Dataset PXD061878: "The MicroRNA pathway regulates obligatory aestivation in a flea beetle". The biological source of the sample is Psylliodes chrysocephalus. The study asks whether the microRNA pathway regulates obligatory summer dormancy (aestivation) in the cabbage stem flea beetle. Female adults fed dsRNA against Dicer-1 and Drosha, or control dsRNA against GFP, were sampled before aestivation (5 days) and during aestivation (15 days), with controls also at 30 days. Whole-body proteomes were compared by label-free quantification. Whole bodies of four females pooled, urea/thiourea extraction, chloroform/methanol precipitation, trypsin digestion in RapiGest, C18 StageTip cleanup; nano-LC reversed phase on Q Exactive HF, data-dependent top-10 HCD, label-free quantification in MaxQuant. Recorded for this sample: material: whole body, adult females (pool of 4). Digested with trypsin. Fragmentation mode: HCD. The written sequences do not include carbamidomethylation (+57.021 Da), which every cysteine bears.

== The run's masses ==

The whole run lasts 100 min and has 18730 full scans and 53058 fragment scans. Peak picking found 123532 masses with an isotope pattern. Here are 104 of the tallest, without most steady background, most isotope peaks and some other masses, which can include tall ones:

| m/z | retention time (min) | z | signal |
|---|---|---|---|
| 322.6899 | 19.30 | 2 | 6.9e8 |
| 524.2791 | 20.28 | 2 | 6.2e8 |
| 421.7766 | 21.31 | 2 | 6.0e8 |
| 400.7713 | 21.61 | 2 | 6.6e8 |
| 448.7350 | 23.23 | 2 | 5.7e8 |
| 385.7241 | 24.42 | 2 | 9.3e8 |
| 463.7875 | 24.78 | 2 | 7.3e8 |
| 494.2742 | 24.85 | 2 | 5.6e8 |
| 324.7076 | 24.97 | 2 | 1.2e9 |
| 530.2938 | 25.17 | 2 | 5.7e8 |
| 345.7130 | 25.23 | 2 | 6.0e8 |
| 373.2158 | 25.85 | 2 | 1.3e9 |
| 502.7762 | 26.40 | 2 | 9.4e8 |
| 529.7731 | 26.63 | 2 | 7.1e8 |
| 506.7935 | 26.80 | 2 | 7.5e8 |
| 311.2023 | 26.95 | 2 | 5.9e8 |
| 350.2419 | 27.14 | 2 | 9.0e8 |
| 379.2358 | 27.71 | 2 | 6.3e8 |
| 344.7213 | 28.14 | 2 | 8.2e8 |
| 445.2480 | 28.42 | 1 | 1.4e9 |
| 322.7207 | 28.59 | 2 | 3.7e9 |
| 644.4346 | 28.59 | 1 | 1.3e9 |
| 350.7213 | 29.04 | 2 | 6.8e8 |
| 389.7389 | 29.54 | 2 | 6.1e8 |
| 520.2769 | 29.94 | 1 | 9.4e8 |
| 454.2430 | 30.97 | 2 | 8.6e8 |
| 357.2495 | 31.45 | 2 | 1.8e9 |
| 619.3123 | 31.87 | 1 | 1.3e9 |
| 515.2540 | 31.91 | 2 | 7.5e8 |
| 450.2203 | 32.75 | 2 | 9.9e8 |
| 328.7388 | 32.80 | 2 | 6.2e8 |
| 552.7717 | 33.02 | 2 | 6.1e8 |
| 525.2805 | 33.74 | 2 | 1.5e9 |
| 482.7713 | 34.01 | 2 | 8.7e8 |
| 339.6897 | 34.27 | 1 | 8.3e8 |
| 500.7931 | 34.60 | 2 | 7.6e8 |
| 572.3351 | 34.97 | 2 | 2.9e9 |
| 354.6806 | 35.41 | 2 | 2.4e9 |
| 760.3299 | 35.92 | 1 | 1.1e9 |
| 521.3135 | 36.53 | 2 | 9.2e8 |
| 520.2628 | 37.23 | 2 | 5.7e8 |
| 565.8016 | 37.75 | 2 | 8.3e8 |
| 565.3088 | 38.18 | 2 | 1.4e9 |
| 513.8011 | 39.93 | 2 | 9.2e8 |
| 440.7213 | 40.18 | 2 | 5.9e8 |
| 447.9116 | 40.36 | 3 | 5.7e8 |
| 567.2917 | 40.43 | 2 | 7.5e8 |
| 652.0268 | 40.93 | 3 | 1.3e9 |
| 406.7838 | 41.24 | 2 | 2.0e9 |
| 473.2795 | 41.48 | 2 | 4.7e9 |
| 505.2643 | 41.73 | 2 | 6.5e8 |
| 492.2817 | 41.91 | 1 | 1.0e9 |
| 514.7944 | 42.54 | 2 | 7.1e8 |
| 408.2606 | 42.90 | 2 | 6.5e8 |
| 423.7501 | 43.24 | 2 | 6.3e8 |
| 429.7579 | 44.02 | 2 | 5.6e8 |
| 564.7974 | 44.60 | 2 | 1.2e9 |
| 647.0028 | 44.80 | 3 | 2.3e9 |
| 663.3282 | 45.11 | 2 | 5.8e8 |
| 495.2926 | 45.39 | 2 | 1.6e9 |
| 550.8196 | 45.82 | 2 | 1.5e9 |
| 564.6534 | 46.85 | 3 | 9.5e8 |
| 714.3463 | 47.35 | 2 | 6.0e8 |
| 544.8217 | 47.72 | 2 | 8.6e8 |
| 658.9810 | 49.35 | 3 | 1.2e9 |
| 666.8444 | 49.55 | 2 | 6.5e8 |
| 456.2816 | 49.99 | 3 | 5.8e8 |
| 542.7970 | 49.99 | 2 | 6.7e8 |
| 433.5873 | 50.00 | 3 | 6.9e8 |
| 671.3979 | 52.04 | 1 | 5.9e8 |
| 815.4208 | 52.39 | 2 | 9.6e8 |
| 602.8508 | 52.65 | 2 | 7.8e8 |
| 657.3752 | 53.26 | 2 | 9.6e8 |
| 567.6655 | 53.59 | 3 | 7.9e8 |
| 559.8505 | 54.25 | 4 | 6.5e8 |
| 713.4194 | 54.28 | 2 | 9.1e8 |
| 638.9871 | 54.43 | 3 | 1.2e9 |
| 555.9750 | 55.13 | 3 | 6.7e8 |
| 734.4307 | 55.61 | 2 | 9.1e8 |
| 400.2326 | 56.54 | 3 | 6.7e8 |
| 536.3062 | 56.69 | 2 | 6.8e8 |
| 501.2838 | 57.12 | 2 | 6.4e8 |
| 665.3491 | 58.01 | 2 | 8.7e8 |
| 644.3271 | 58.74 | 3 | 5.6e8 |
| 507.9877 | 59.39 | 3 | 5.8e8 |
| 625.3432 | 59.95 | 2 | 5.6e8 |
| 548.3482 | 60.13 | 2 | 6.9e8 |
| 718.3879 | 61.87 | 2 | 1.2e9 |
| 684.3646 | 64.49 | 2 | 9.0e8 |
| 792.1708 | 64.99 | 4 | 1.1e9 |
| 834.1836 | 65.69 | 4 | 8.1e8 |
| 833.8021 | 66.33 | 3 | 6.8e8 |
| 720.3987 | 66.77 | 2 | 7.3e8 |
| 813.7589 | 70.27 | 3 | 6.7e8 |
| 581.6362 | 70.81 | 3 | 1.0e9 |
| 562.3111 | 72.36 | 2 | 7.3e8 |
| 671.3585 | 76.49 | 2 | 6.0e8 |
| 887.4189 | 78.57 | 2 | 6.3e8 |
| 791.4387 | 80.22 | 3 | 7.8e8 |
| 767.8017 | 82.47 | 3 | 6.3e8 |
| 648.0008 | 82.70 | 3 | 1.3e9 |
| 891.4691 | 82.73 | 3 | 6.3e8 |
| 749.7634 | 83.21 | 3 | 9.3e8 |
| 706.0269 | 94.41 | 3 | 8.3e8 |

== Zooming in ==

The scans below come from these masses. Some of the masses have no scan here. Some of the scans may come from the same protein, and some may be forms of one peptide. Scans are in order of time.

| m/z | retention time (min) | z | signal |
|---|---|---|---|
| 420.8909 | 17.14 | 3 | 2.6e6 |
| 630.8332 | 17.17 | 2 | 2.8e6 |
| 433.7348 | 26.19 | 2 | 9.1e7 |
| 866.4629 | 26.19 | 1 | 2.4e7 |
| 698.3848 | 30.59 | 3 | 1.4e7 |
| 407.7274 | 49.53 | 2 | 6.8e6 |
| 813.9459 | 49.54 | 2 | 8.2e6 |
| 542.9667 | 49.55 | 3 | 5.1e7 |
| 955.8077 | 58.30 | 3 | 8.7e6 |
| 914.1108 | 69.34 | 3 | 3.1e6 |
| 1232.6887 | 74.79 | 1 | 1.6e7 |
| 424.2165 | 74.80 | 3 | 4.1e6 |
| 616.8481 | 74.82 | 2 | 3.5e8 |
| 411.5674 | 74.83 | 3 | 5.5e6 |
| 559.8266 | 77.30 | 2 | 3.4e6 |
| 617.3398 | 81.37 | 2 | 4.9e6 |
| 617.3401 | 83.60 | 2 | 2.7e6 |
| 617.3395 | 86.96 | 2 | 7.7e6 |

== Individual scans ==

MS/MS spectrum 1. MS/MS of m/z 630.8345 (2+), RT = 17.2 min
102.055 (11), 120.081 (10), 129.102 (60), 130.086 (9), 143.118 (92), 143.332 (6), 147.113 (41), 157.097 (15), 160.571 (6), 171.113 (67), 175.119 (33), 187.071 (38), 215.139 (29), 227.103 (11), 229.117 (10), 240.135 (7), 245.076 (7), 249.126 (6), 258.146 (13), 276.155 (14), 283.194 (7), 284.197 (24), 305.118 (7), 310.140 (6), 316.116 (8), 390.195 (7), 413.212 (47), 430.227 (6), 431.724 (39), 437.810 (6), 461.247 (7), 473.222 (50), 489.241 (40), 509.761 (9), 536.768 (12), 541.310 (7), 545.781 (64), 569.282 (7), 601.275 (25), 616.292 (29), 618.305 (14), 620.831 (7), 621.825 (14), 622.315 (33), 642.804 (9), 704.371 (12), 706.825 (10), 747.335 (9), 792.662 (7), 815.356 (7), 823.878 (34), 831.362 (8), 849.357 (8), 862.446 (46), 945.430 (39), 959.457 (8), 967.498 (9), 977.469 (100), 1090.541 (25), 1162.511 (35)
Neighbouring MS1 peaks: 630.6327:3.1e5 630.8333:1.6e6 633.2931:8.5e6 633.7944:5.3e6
Best candidate: GLIDGTYKHEK
ID confidence: 0.99
Other possibilities: none
Matched peaks:
102.055 11 E immonium
120.081 10 ?
129.102 60 y1-H2O
130.086 9 y1-NH3
143.118 92 a2
143.332 6 ?
147.113 41 y1
157.097 15 ?
160.571 6 ?
171.113 67 b2
175.119 33 ?
187.071 38 ?
215.139 29 ?
227.103 11 ?
229.117 10 internal ID
240.135 7 ?
245.076 7 ?
249.126 6 ?
258.146 13 y2-H2O
276.155 14 y2
283.194 7 ?
284.197 24 b3
305.118 7 ?
310.140 6 ?
316.116 8 ?
390.195 7 ?
413.212 47 y3
430.227 6 ?
431.724 39 y7++
437.810 6 ?
461.247 7 ?
473.222 50 ?
489.241 40 y8++
509.761 9 ?
536.768 12 y9-H2O++
541.310 7 y4
545.781 64 y9++
569.282 7 ?
601.275 25 ?
616.292 29 ?
618.305 14 ?
620.831 7 ?
621.825 14 p-H2O++
622.315 33 p-NH3++
642.804 9 ?
704.371 12 y5
706.825 10 ?
747.335 9 ?
792.662 7 ?
815.356 7 ?
823.878 34 ?
831.362 8 ?
849.357 8 ?
862.446 46 y7
945.430 39 ?
959.457 8 y8-H2O
967.498 9 b9-H2O
977.469 100 y8
1090.541 25 y9
1162.511 35 ?

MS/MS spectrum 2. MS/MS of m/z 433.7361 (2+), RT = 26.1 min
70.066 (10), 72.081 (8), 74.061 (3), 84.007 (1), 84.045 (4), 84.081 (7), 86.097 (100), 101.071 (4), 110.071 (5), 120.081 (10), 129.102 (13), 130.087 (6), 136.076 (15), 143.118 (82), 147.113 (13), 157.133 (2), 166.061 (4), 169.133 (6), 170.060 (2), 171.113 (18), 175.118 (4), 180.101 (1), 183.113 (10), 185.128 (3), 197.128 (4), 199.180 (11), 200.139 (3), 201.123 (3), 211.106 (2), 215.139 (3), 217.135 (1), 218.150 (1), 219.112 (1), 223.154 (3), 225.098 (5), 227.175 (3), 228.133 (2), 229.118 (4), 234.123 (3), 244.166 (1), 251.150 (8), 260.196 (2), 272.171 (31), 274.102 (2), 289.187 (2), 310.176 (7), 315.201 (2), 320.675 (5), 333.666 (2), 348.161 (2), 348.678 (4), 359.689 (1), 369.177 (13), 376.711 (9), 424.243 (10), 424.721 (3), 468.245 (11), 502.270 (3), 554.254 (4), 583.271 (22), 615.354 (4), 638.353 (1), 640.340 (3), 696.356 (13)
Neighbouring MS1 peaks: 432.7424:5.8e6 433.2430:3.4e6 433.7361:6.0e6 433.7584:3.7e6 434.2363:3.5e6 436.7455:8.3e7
Compared with scan 1, the neutral mass is about 394.20 Da lighter. Recurring here: scan 1's b2 and y1. Shifted by that mass, divided by the ion's charge: scan 1's y5 to 310.176 (y2 here), y7 to 468.245 (y4 here), y8 to 583.271 (y5 here), y9 to 696.356 (y6 here), y9++ to 348.678 (y6++ here).
Best candidate: GLIDGTYK
ID confidence: 0.98
Other possibilities: none
Matched peaks:
70.066 10 ?
72.081 8 ?
74.061 3 T immonium
84.007 1 ?
84.045 4 ?
84.081 7 K-NH3 immonium
86.097 100 L/I immonium
101.071 4 ?
110.071 5 ?
120.081 10 ?
129.102 13 y1-H2O
130.087 6 y1-NH3
136.076 15 Y immonium
143.118 82 a2
147.113 13 y1
157.133 2 ?
166.061 4 ?
169.133 6 ?
170.060 2 ?
171.113 18 b2
175.118 4 ?
180.101 1 ?
183.113 10 ?
185.128 3 ?
197.128 4 ?
199.180 11 internal LI-CO
200.139 3 ?
201.123 3 internal ID-CO
211.106 2 ?
215.139 3 ?
217.135 1 ?
218.150 1 ?
219.112 1 ?
223.154 3 ?
225.098 5 ?
227.175 3 internal LI
228.133 2 ?
229.118 4 internal ID
234.123 3 ?
244.166 1 ?
251.150 8 ?
260.196 2 ?
272.171 31 ?
274.102 2 internal DGT
289.187 2 ?
310.176 7 y2
315.201 2 ?
320.675 5 ?
333.666 2 ?
348.161 2 ?
348.678 4 y6++
359.689 1 ?
369.177 13 ?
376.711 9 ?
424.243 10 ?
424.721 3 ?
468.245 11 y4
502.270 3 ?
554.254 4 ?
583.271 22 y5
615.354 4 ?
638.353 1 ?
640.340 3 ?
696.356 13 y6

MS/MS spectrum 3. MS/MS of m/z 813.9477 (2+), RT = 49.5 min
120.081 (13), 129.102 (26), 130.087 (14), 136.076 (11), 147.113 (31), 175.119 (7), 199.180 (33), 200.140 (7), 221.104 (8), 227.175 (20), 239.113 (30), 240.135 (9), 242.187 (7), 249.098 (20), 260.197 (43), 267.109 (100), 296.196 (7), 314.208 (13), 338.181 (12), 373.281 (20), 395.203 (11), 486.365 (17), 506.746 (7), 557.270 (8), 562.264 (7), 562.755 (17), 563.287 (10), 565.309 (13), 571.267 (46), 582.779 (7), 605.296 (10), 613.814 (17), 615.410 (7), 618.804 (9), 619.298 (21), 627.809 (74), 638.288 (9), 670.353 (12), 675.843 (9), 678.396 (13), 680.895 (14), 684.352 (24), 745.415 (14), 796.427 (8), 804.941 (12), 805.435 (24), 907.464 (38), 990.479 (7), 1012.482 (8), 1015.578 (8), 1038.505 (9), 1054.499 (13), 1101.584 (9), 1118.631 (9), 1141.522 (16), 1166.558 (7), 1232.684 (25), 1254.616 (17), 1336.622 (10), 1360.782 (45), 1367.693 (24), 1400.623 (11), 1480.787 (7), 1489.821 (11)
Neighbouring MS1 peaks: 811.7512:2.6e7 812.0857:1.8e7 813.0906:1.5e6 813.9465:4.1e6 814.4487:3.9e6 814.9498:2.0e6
Best candidate: HEKNENFLELLIK
ID confidence: 0.99
Other possibilities: none
Matched peaks:
120.081 13 F immonium
129.102 26 y1-H2O
130.087 14 y1-NH3
136.076 11 ?
147.113 31 y1
175.119 7 ?
199.180 33 ?
200.140 7 ?
221.104 8 ?
227.175 20 ?
239.113 30 a2
240.135 9 ?
242.187 7 y2-H2O
249.098 20 b2-H2O
260.197 43 y2
267.109 100 b2
296.196 7 ?
314.208 13 ?
338.181 12 ?
373.281 20 y3
395.203 11 b3
486.365 17 y4
506.746 7 b8++
557.270 8 ?
562.264 7 b9-H2O++
562.755 17 b9-NH3++
563.287 10 ?
565.309 13 ?
571.267 46 b9++
582.779 7 ?
605.296 10 ?
613.814 17 ?
615.410 7 y5
618.804 9 b10-H2O++
619.298 21 b10-NH3++
627.809 74 b10++
638.288 9 b5
670.353 12 ?
675.843 9 b11-NH3++
678.396 13 ?
680.895 14 y11++
684.352 24 b11++
745.415 14 y12++
796.427 8 ?
804.941 12 p-H2O++
805.435 24 p-NH3++
907.464 38 ?
990.479 7 ?
1012.482 8 b8
1015.578 8 ?
1038.505 9 ?
1054.499 13 ?
1101.584 9 ?
1118.631 9 ?
1141.522 16 b9
1166.558 7 ?
1232.684 25 y10
1254.616 17 b10
1336.622 10 ?
1360.782 45 y11
1367.693 24 b11
1400.623 11 ?
1480.787 7 b12
1489.821 11 y12
Likely co-fragmented peptide: IISM[Oxidation]QMGGDLGAVYR, 2+, precursor 813.90. Ions: y1 (175.119), b2 (227.175), b3 (314.208), y2 (338.181), y5 (565.309), y6 (678.396), y9 (907.464), y10 (1038.505), y11 (1166.558), y13 (1400.623)

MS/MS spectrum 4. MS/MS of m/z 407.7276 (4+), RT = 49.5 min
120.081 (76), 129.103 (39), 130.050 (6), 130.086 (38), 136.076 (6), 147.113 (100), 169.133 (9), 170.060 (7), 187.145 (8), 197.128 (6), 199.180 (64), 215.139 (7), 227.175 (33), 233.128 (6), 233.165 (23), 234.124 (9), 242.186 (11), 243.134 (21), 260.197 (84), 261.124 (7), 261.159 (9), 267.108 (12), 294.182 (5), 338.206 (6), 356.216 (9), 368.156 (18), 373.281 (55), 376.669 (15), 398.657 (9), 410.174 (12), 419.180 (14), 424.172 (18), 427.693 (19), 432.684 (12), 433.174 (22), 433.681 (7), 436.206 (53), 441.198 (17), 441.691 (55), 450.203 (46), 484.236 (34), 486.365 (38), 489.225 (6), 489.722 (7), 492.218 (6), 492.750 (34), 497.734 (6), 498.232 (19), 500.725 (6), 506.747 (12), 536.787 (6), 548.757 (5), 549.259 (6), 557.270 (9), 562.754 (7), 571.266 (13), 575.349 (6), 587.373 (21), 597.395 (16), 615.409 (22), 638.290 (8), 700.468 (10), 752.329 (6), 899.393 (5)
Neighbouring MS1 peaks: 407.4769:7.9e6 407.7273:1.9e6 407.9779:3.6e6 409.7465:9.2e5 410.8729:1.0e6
Best candidate: HEKNENFLELLIK isolated at M+1
ID confidence: 0.99
Other possibilities: none
Matched peaks:
120.081 76 F immonium
129.103 39 y1-H2O
130.050 6 ?
130.086 38 y1-NH3
136.076 6 ?
147.113 100 y1
169.133 9 ?
170.060 7 ?
187.145 8 y3++
197.128 6 ?
199.180 64 internal LL-CO
215.139 7 internal LE-CO
227.175 33 internal LL
233.128 6 ?
233.165 23 internal FL-CO
234.124 9 ?
242.186 11 y2-H2O
243.134 21 internal LE
260.197 84 y2
261.124 7 ?
261.159 9 internal FL
267.108 12 b2
294.182 5 ?
338.206 6 internal LEL-H2O
356.216 9 internal LEL
368.156 18 b6-NH3++
373.281 55 y3
376.669 15 b6++
398.657 9 ?
410.174 12 ?
419.180 14 ?
424.172 18 ?
427.693 19 ?
432.684 12 ?
433.174 22 ?
433.681 7 ?
436.206 53 ?
441.198 17 b7-H2O++
441.691 55 b7-NH3++
450.203 46 b7++
484.236 34 ?
486.365 38 y4
489.225 6 ?
489.722 7 ?
492.218 6 b4-NH3
492.750 34 ?
497.734 6 b8-H2O++
498.232 19 b8-NH3++
500.725 6 ?
506.747 12 b8++
536.787 6 ?
548.757 5 ?
549.259 6 ?
557.270 9 ?
562.754 7 b9-NH3++
571.266 13 b9++
575.349 6 ?
587.373 21 ?
597.395 16 y5-H2O
615.409 22 y5
638.290 8 b5
700.468 10 ?
752.329 6 b6
899.393 5 b7

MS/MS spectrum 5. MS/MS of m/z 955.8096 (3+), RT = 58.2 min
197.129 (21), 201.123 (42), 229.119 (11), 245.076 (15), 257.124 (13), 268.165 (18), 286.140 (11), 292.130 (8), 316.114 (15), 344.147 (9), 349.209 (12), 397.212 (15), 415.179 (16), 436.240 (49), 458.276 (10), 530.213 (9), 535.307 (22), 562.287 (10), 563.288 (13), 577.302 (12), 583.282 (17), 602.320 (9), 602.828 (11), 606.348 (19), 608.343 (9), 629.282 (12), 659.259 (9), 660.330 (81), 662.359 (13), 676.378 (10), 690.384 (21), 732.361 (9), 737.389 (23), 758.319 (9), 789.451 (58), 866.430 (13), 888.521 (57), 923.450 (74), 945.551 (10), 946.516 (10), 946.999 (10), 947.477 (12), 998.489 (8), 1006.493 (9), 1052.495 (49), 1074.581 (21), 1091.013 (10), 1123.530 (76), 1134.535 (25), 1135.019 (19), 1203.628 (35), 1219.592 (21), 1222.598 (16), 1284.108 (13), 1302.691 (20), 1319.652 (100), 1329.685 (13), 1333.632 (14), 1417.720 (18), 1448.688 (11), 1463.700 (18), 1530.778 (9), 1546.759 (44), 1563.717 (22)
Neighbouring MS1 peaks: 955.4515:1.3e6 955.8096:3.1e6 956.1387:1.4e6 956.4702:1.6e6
Best candidate: KFEATLVVGEEVDEPVAEGEMAVSTTK
ID confidence: 0.99
Other possibilities: none
Matched peaks:
197.129 21 internal PV
201.123 42 internal EV-CO
229.119 11 internal EV
245.076 15 internal DE
257.124 13 ?
268.165 18 internal PVA
286.140 11 internal VGE
292.130 8 ?
316.114 15 internal GEE
344.147 9 internal EVD
349.209 12 y3
397.212 15 ?
415.179 16 ?
436.240 49 y4
458.276 10 ?
530.213 9 ?
535.307 22 y5
562.287 10 ?
563.288 13 ?
577.302 12 b5
583.282 17 ?
602.320 9 b11++
602.828 11 ?
606.348 19 y6
608.343 9 ?
629.282 12 ?
659.259 9 ?
660.330 81 y13++
662.359 13 ?
676.378 10 ?
690.384 21 b6
732.361 9 ?
737.389 23 y7
758.319 9 ?
789.451 58 b7
866.430 13 y8
888.521 57 b8
923.450 74 y9
945.551 10 b9
946.516 10 ?
946.999 10 ?
947.477 12 ?
998.489 8 ?
1006.493 9 ?
1052.495 49 y10
1074.581 21 b10
1091.013 10 ?
1123.530 76 y11
1134.535 25 ?
1135.019 19 ?
1203.628 35 b11
1219.592 21 ?
1222.598 16 y12
1284.108 13 ?
1302.691 20 b12
1319.652 100 y13
1329.685 13 ?
1333.632 14 ?
1417.720 18 b13
1448.688 11 y14
1463.700 18 ?
1530.778 9 ?
1546.759 44 b14
1563.717 22 y15

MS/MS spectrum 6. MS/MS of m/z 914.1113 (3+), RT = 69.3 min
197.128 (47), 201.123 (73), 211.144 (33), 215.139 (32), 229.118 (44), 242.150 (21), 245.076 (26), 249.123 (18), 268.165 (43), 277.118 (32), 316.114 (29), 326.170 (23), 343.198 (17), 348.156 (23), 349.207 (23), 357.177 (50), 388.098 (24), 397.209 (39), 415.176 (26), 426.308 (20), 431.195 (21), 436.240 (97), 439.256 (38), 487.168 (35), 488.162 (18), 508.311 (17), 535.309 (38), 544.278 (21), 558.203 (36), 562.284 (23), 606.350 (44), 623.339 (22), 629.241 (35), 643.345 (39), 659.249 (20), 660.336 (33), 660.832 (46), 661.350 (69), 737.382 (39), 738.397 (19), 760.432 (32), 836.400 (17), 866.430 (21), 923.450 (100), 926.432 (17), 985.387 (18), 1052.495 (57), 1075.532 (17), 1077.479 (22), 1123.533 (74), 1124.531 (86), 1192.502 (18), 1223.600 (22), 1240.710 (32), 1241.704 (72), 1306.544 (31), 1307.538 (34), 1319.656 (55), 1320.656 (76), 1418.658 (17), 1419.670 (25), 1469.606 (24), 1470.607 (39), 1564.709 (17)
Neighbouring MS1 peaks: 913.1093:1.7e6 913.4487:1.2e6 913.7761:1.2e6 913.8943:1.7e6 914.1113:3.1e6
Best candidate: FEATLVVGEEVDEPVAEGEMAVSTTK isolated at M+3
ID confidence: 0.99
Other possibilities: none
Matched peaks:
197.128 47 ?
201.123 73 ?
211.144 33 ?
215.139 32 ?
229.118 44 ?
242.150 21 ?
245.076 26 ?
249.123 18 a2
268.165 43 internal PVA
277.118 32 b2
316.114 29 internal GEE
326.170 23 internal EPV
343.198 17 ?
348.156 23 b3
349.207 23 y3
357.177 50 internal VAEG
388.098 24 ?
397.209 39 internal EPVA
415.176 26 ?
426.308 20 ?
431.195 21 b4-H2O
436.240 97 y4
439.256 38 ?
487.168 35 ?
488.162 18 ?
508.311 17 ?
535.309 38 y5
544.278 21 b5-H2O
558.203 36 ?
562.284 23 b5
606.350 44 y6
623.339 22 ?
629.241 35 ?
643.345 39 b6-H2O
659.249 20 ?
660.336 33 y13++
660.832 46 y13++ 13C
661.350 69 b6
737.382 39 y7
738.397 19 ?
760.432 32 b7
836.400 17 ?
866.430 21 y8
923.450 100 y9
926.432 17 ?
985.387 18 ?
1052.495 57 y10
1075.532 17 b10
1077.479 22 ?
1123.533 74 y11
1124.531 86 y11 13C
1192.502 18 ?
1223.600 22 ?
1240.710 32 ?
1241.704 72 ?
1306.544 31 ?
1307.538 34 ?
1319.656 55 y13
1320.656 76 y13 13C
1418.658 17 b13
1419.670 25 b13 13C
1469.606 24 ?
1470.607 39 ?
1564.709 17 ?

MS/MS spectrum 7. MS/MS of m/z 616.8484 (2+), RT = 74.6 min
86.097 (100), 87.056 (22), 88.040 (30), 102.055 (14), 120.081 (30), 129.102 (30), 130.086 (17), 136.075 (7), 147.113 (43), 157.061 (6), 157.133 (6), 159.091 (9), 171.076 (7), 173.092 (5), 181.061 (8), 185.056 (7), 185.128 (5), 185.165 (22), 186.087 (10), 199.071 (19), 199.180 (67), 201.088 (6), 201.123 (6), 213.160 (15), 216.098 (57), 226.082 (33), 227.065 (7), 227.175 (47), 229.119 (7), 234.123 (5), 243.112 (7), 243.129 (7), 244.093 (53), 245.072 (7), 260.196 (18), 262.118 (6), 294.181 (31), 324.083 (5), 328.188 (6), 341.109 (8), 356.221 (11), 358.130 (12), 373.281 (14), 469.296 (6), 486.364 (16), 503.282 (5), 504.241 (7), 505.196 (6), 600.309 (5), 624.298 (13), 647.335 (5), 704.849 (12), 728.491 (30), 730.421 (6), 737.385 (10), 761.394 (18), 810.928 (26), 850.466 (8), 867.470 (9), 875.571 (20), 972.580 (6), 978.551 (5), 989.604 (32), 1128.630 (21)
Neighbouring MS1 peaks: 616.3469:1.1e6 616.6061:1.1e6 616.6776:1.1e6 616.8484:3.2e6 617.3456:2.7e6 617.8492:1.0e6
Relative to scan 3, this peptide measures about 394.20 Da lighter. Recurring here: scan 3's y1, y2, y3 and y4. Moved by the same mass: scan 3's b5 to 244.093 (b2 here).
Best candidate: NENFLELLIK
ID confidence: 0.99
Other possibilities: none
Matched peaks:
86.097 100 L/I immonium
87.056 22 a1
88.040 30 ?
102.055 14 E immonium
120.081 30 F immonium
129.102 30 y1-H2O
130.086 17 y1-NH3
136.075 7 ?
147.113 43 y1
157.061 6 ?
157.133 6 ?
159.091 9 ?
171.076 7 ?
173.092 5 ?
181.061 8 ?
185.056 7 ?
185.128 5 ?
185.165 22 ?
186.087 10 ?
199.071 19 ?
199.180 67 internal LL-CO
201.088 6 ?
201.123 6 ?
213.160 15 ?
216.098 57 a2
226.082 33 b2-H2O
227.065 7 b2-NH3
227.175 47 internal LL
229.119 7 ?
234.123 5 internal NF-CO
243.112 7 ?
243.129 7 ?
244.093 53 b2
245.072 7 ?
260.196 18 y2
262.118 6 internal NF
294.181 31 ?
324.083 5 ?
328.188 6 ?
341.109 8 b3-NH3
356.221 11 ?
358.130 12 ?
373.281 14 y3
469.296 6 ?
486.364 16 y4
503.282 5 internal FLEL
504.241 7 internal ENFL
505.196 6 ?
600.309 5 ?
624.298 13 ?
647.335 5 ?
704.849 12 ?
728.491 30 y6
730.421 6 ?
737.385 10 ?
761.394 18 ?
810.928 26 ?
850.466 8 ?
867.470 9 ?
875.571 20 ?
972.580 6 y8-NH3
978.551 5 ?
989.604 32 y8
1128.630 21 ?

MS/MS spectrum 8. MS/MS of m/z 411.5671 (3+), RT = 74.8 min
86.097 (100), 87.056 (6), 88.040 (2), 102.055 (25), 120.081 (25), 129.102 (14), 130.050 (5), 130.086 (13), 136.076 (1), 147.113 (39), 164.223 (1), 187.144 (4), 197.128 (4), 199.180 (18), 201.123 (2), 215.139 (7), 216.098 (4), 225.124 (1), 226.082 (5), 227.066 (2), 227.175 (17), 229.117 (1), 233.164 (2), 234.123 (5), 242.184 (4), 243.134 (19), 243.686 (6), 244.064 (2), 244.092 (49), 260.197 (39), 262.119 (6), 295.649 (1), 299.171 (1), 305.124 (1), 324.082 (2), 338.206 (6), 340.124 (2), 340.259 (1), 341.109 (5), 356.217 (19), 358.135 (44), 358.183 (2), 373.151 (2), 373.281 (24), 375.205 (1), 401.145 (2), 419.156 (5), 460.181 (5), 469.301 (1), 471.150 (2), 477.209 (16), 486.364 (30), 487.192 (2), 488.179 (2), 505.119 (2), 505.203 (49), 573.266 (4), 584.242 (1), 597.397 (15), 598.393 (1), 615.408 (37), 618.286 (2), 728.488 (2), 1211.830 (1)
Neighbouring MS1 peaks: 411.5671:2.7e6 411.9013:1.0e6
Same neutral mass as scan 7, in a different charge state and at about the same time. Recurring here: scan 7's b2, y1, y2, y3, y4 and y6.
Best candidate: NENFLELLIK
ID confidence: 0.99
Other possibilities: none
Matched peaks:
86.097 100 L/I immonium
87.056 6 a1
88.040 2 ?
102.055 25 E immonium
120.081 25 F immonium
129.102 14 y1-H2O
130.050 5 ?
130.086 13 y1-NH3
136.076 1 ?
147.113 39 y1
164.223 1 ?
187.144 4 y3++
197.128 4 ?
199.180 18 internal LL-CO
201.123 2 ?
215.139 7 internal LE-CO
216.098 4 a2
225.124 1 internal LE-H2O
226.082 5 b2-H2O
227.066 2 b2-NH3
227.175 17 internal LL
229.117 1 ?
233.164 2 ?
234.123 5 internal NF-CO
242.184 4 y2-H2O
243.134 19 internal LE
243.686 6 y4++
244.064 2 ?
244.092 49 b2
260.197 39 y2
262.119 6 internal NF
295.649 1 ?
299.171 1 ?
305.124 1 ?
324.082 2 ?
338.206 6 internal LEL-H2O
340.124 2 b3-H2O
340.259 1 internal LLI
341.109 5 b3-NH3
356.217 19 internal LEL
358.135 44 b3
358.183 2 ?
373.151 2 ?
373.281 24 y3
375.205 1 internal NFL
401.145 2 ?
419.156 5 ?
460.181 5 ?
469.301 1 internal LELL
471.150 2 ?
477.209 16 a4
486.364 30 y4
487.192 2 b4-H2O
488.179 2 b4-NH3
505.119 2 ?
505.203 49 b4
573.266 4 ?
584.242 1 ?
597.397 15 y5-H2O
598.393 1 ?
615.408 37 y5
618.286 2 b5
728.488 2 y6
1211.830 1 ?

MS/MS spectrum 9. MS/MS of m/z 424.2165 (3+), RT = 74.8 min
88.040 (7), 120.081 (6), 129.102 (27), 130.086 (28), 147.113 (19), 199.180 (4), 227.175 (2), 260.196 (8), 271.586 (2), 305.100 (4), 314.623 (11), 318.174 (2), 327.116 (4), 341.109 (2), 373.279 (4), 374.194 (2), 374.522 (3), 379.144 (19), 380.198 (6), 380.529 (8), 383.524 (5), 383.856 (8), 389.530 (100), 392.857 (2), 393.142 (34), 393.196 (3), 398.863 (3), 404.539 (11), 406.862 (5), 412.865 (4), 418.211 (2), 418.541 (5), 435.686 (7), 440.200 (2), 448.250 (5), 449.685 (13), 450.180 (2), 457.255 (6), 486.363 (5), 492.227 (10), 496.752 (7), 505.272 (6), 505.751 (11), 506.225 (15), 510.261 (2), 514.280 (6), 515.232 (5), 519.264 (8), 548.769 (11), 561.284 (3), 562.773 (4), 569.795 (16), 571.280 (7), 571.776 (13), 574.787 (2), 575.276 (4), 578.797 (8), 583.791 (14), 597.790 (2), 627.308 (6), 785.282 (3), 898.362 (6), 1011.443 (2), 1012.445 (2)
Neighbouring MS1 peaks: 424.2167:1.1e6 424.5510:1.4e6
Against scan 7, the neutral mass is about 37.95 Da heavier. The peaks in common include that scan's y1, y2, y3 and y4.
Best candidate: NENFLELLIK with a calcium ion in place of two protons (+37.947 Da) (unlocalised)
ID confidence: 0.90
Other possibilities: none
Matched peaks:
88.040 7 ?
120.081 6 F immonium
129.102 27 y1-H2O
130.086 28 y1-NH3
147.113 19 y1
199.180 4 ?
227.175 2 ?
260.196 8 y2
271.586 2 ?
305.100 4 ?
314.623 11 ?
318.174 2 y5-H2O++
327.116 4 ?
341.109 2 b3-NH3
373.279 4 y3
374.194 2 ?
374.522 3 ?
379.144 19 ?
380.198 6 ?
380.529 8 ?
383.524 5 ?
383.856 8 ?
389.530 100 ?
392.857 2 ?
393.142 34 ?
393.196 3 ?
398.863 3 ?
404.539 11 ?
406.862 5 ?
412.865 4 ?
418.211 2 p-H2O+++
418.541 5 p-NH3+++
435.686 7 ?
440.200 2 ?
448.250 5 y7-H2O++
449.685 13 ?
450.180 2 ?
457.255 6 y7++
486.363 5 y4
492.227 10 ?
496.752 7 ?
505.272 6 y8-H2O++
505.751 11 ?
506.225 15 ?
510.261 2 ?
514.280 6 y8++
515.232 5 ?
519.264 8 ?
548.769 11 ?
561.284 3 ?
562.773 4 ?
569.795 16 y9-H2O++
571.280 7 ?
571.776 13 ?
574.787 2 ?
575.276 4 ?
578.797 8 y9++
583.791 14 ?
597.790 2 ?
627.308 6 ?
785.282 3 b6
898.362 6 b7
1011.443 2 b8
1012.445 2 b8 13C

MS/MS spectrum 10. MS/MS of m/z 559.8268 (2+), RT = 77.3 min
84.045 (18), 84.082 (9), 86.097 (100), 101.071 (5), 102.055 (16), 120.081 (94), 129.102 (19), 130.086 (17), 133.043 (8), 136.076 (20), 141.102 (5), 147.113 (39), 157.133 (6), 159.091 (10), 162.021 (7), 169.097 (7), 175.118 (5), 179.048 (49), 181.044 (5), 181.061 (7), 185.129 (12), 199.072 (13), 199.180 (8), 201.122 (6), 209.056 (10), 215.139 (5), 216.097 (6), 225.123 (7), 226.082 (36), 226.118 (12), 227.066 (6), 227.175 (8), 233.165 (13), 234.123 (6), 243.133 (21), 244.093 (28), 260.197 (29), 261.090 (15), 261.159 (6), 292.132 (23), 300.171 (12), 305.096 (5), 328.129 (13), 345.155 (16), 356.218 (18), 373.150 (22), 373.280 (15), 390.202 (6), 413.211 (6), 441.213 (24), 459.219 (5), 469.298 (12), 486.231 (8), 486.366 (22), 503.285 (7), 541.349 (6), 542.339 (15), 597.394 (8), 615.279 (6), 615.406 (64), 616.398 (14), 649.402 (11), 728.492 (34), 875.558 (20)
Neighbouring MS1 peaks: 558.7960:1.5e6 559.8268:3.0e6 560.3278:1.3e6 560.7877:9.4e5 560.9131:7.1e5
Against scan 8, the neutral mass is about 114.04 Da lighter. Recurring here: that scan's y1, y2, y3, y4, y5 and y6. Shifted by that mass: that scan's b3 to 244.093 (b2 here).
Best candidate: ENFLELLIK
ID confidence: 0.99
Other possibilities: none
Matched peaks:
84.045 18 E-H2O immonium
84.082 9 K-NH3 immonium
86.097 100 L/I immonium
101.071 5 ?
102.055 16 a1
120.081 94 F immonium
129.102 19 y1-H2O
130.086 17 y1-NH3
133.043 8 ?
136.076 20 ?
141.102 5 ?
147.113 39 y1
157.133 6 ?
159.091 10 ?
162.021 7 ?
169.097 7 ?
175.118 5 ?
179.048 49 ?
181.044 5 ?
181.061 7 ?
185.129 12 ?
199.072 13 ?
199.180 8 internal LL-CO
201.122 6 ?
209.056 10 ?
215.139 5 internal LE-CO
216.097 6 a2
225.123 7 internal LE-H2O
226.082 36 b2-H2O
226.118 12 ?
227.066 6 b2-NH3
227.175 8 internal LL
233.165 13 internal FL-CO
234.123 6 ?
243.133 21 internal LE
244.093 28 b2
260.197 29 y2
261.090 15 ?
261.159 6 internal FL
292.132 23 ?
300.171 12 ?
305.096 5 ?
328.129 13 ?
345.155 16 ?
356.218 18 internal LEL
373.150 22 b3-H2O
373.280 15 y3
390.202 6 internal FLE
413.211 6 ?
441.213 24 ?
459.219 5 ?
469.298 12 ?
486.231 8 b4-H2O
486.366 22 y4
503.285 7 internal FLEL
541.349 6 ?
542.339 15 ?
597.394 8 y5-H2O
615.279 6 b5-H2O
615.406 64 y5
616.398 14 ?
649.402 11 ?
728.492 34 y6
875.558 20 y7

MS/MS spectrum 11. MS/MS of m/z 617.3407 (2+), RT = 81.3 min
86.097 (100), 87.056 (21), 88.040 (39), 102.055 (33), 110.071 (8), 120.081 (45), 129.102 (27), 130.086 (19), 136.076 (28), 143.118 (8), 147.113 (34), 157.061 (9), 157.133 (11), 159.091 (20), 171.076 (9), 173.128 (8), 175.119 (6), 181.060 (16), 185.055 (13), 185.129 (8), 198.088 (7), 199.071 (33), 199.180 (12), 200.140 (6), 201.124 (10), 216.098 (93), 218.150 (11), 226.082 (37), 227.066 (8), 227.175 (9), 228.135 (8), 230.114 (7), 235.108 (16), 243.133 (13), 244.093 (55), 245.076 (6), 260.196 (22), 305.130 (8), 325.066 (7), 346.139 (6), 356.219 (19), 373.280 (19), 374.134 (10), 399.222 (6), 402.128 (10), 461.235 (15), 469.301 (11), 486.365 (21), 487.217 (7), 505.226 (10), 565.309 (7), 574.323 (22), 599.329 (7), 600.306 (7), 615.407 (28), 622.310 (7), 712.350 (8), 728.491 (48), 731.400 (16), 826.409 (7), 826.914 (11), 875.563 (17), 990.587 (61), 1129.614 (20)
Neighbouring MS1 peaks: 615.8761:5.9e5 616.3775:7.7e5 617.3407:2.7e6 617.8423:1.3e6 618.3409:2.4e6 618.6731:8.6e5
Against scan 7, this peptide measures about 0.98 Da heavier. Recurring here: that scan's b2, y1, y2, y3, y4 and y6. Moved by the same mass: scan 7's y8 to 990.587.
Best candidate: NEN[Deamidated]FLELLIK
ID confidence: 0.99
Other possibilities: none
Matched peaks:
86.097 100 L/I immonium
87.056 21 a1
88.040 39 ?
102.055 33 E immonium
110.071 8 ?
120.081 45 F immonium
129.102 27 y1-H2O
130.086 19 y1-NH3
136.076 28 ?
143.118 8 ?
147.113 34 y1
157.061 9 ?
157.133 11 ?
159.091 20 ?
171.076 9 ?
173.128 8 ?
175.119 6 ?
181.060 16 ?
185.055 13 ?
185.129 8 ?
198.088 7 ?
199.071 33 ?
199.180 12 internal LL-CO
200.140 6 ?
201.124 10 ?
216.098 93 a2
218.150 11 ?
226.082 37 b2-H2O
227.066 8 b2-NH3
227.175 9 internal LL
228.135 8 ?
230.114 7 ?
235.108 16 ?
243.133 13 internal LE
244.093 55 b2
245.076 6 internal EN[Deamidated]
260.196 22 y2
305.130 8 ?
325.066 7 ?
346.139 6 ?
356.219 19 internal LEL
373.280 19 y3
374.134 10 ?
399.222 6 ?
402.128 10 ?
461.235 15 ?
469.301 11 internal LELL
486.365 21 y4
487.217 7 ?
505.226 10 internal EN[Deamidated]FL
565.309 7 ?
574.323 22 ?
599.329 7 ?
600.306 7 ?
615.407 28 y5
622.310 7 ?
712.350 8 ?
728.491 48 y6
731.400 16 ?
826.409 7 ?
826.914 11 ?
875.563 17 y7
990.587 61 y8
1129.614 20 ?

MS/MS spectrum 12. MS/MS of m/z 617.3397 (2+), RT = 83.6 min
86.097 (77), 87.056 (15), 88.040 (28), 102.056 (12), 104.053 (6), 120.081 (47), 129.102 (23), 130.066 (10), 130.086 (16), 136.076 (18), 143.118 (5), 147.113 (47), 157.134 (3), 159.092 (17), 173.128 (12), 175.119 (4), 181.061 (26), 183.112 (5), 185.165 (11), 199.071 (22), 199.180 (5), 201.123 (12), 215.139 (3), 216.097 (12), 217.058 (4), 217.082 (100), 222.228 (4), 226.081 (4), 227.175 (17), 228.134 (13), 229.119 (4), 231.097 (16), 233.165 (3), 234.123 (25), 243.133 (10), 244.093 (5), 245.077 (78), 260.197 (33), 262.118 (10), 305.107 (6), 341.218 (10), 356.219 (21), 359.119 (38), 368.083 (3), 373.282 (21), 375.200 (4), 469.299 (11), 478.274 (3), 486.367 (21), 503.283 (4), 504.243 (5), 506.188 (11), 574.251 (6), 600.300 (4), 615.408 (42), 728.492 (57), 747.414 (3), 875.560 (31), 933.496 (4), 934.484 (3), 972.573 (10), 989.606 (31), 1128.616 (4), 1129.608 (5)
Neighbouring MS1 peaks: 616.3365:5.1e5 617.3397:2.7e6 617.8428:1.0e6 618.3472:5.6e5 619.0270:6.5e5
The same precursor as scan 11, but 2 min later. A modification may sit on another residue here, which would move the fragments between the two sites. Shared peaks include that scan's y1, y2, y3, y4, y5, y6 and y7.
Best candidate: N[Deamidated]ENFLELLIK
ID confidence: 0.98
Other possibilities: none
Matched peaks:
86.097 77 L/I immonium
87.056 15 N immonium
88.040 28 a1
102.056 12 E immonium
104.053 6 ?
120.081 47 F immonium
129.102 23 y1-H2O
130.066 10 ?
130.086 16 y1-NH3
136.076 18 ?
143.118 5 ?
147.113 47 y1
157.134 3 ?
159.092 17 ?
173.128 12 ?
175.119 4 ?
181.061 26 ?
183.112 5 ?
185.165 11 ?
199.071 22 ?
199.180 5 internal LL-CO
201.123 12 ?
215.139 3 internal LE-CO
216.097 12 internal EN-CO
217.058 4 ?
217.082 100 a2
222.228 4 ?
226.081 4 internal EN-H2O
227.175 17 internal LL
228.134 13 ?
229.119 4 ?
231.097 16 ?
233.165 3 ?
234.123 25 internal NF-CO
243.133 10 internal LE
244.093 5 internal EN
245.077 78 b2
260.197 33 y2
262.118 10 internal NF
305.107 6 ?
341.218 10 ?
356.219 21 internal LEL
359.119 38 b3
368.083 3 ?
373.282 21 y3
375.200 4 internal NFL
469.299 11 internal LELL
478.274 3 ?
486.367 21 y4
503.283 4 internal FLEL
504.243 5 internal ENFL
506.188 11 b4
574.251 6 ?
600.300 4 ?
615.408 42 y5
728.492 57 y6
747.414 3 ?
875.560 31 y7
933.496 4 ?
934.484 3 ?
972.573 10 y8-NH3
989.606 31 y8
1128.616 4 ?
1129.608 5 ?

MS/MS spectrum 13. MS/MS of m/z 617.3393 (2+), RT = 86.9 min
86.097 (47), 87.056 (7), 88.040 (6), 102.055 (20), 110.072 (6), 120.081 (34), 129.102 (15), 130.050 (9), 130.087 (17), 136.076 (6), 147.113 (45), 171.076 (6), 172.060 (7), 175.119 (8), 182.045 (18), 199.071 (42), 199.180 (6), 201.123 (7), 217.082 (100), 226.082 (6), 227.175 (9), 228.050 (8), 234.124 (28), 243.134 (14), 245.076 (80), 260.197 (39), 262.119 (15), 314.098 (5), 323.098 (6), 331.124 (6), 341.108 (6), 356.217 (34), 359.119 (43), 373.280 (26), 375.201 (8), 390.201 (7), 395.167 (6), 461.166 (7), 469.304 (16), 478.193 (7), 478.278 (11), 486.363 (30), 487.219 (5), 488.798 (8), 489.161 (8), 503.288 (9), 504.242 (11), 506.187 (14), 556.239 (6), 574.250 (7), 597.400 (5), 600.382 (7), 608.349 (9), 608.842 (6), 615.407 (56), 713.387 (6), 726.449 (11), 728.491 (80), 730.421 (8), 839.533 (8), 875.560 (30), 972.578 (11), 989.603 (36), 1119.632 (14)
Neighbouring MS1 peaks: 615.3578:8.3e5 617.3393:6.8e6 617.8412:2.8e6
Same precursor as scan 12, but 3 min later. The peaks in common include that scan's y1, y2, y3, y4, y5, y6, y7 and y8.
Best candidate: N[Deamidated]ENFLELLIK
ID confidence: 0.80
Other possibilities: none
Matched peaks:
86.097 47 L/I immonium
87.056 7 N immonium
88.040 6 a1
102.055 20 E immonium
110.072 6 ?
120.081 34 F immonium
129.102 15 y1-H2O
130.050 9 ?
130.087 17 y1-NH3
136.076 6 ?
147.113 45 y1
171.076 6 ?
172.060 7 ?
175.119 8 ?
182.045 18 ?
199.071 42 ?
199.180 6 internal LL-CO
201.123 7 ?
217.082 100 a2
226.082 6 ?
227.175 9 internal LL
228.050 8 b2-NH3
234.124 28 internal NF-CO
243.134 14 internal LE
245.076 80 b2
260.197 39 y2
262.119 15 internal NF
314.098 5 ?
323.098 6 ?
331.124 6 a3
341.108 6 b3-H2O
356.217 34 internal LEL
359.119 43 b3
373.280 26 y3
375.201 8 internal NFL
390.201 7 internal FLE
395.167 6 ?
461.166 7 ?
469.304 16 internal LELL
478.193 7 a4
478.278 11 ?
486.363 30 y4
487.219 5 ?
488.798 8 ?
489.161 8 b4-NH3
503.288 9 internal FLEL
504.242 11 internal ENFL
506.187 14 b4
556.239 6 ?
574.250 7 ?
597.400 5 y5-H2O
600.382 7 ?
608.349 9 ?
608.842 6 ?
615.407 56 y5
713.387 6 ?
726.449 11 ?
728.491 80 y6
730.421 8 ?
839.533 8 ?
875.560 30 y7
972.578 11 y8-NH3
989.603 36 y8
1119.632 14 ?

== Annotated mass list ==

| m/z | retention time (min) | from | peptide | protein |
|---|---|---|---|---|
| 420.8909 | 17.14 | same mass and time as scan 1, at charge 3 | GLIDGTYKHEK | Uncharacterized protein (A0A9P0G9R7) |
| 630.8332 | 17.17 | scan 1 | GLIDGTYKHEK | Uncharacterized protein (A0A9P0G9R7) |
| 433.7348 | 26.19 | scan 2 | GLIDGTYK | Uncharacterized protein (A0A9P0G9R7) |
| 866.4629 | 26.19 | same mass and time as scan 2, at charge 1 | GLIDGTYK | Uncharacterized protein (A0A9P0G9R7) |
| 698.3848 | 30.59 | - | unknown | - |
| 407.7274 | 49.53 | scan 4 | HEKNENFLELLIK isolated at M+1 | Uncharacterized protein (A0A9P0G9R7) |
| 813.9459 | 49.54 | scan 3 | HEKNENFLELLIK | Uncharacterized protein (A0A9P0G9R7) |
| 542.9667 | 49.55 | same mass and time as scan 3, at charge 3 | HEKNENFLELLIK | Uncharacterized protein (A0A9P0G9R7) |
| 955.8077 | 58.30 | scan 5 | KFEATLVVGEEVDEPVAEGEMAVSTTK | Uncharacterized protein (A0A9P0G9R7) |
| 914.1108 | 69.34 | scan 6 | FEATLVVGEEVDEPVAEGEMAVSTTK isolated at M+3 | Uncharacterized protein (A0A9P0G9R7) |
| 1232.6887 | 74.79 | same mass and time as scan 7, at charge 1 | NENFLELLIK | Uncharacterized protein (A0A9P0G9R7) |
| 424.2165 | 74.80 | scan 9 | NENFLELLIK + a calcium ion in place of two protons (+37.947 Da) (site open) | Uncharacterized protein (A0A9P0G9R7) |
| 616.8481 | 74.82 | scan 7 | NENFLELLIK | Uncharacterized protein (A0A9P0G9R7) |
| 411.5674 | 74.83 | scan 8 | NENFLELLIK | Uncharacterized protein (A0A9P0G9R7) |
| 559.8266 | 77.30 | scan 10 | ENFLELLIK | Uncharacterized protein (A0A9P0G9R7) |
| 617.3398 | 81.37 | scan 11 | NEN[Deamidated]FLELLIK | Uncharacterized protein (A0A9P0G9R7) |
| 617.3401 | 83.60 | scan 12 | N[Deamidated]ENFLELLIK | Uncharacterized protein (A0A9P0G9R7) |
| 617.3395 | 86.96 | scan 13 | N[Deamidated]ENFLELLIK (uncertain) | Uncharacterized protein (A0A9P0G9R7), if the peptide is right |

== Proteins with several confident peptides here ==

- Scans 1, 2, 3, 4, 5, 6, 7, 8, 9, 10, 11 and 12: 7 peptides of Uncharacterized protein (PSYICH_LOCUS3426, A0A9P0G9R7). These scans cover residues 2-22 and 58-84 of its 133 residues. Scan 13 may belong here too.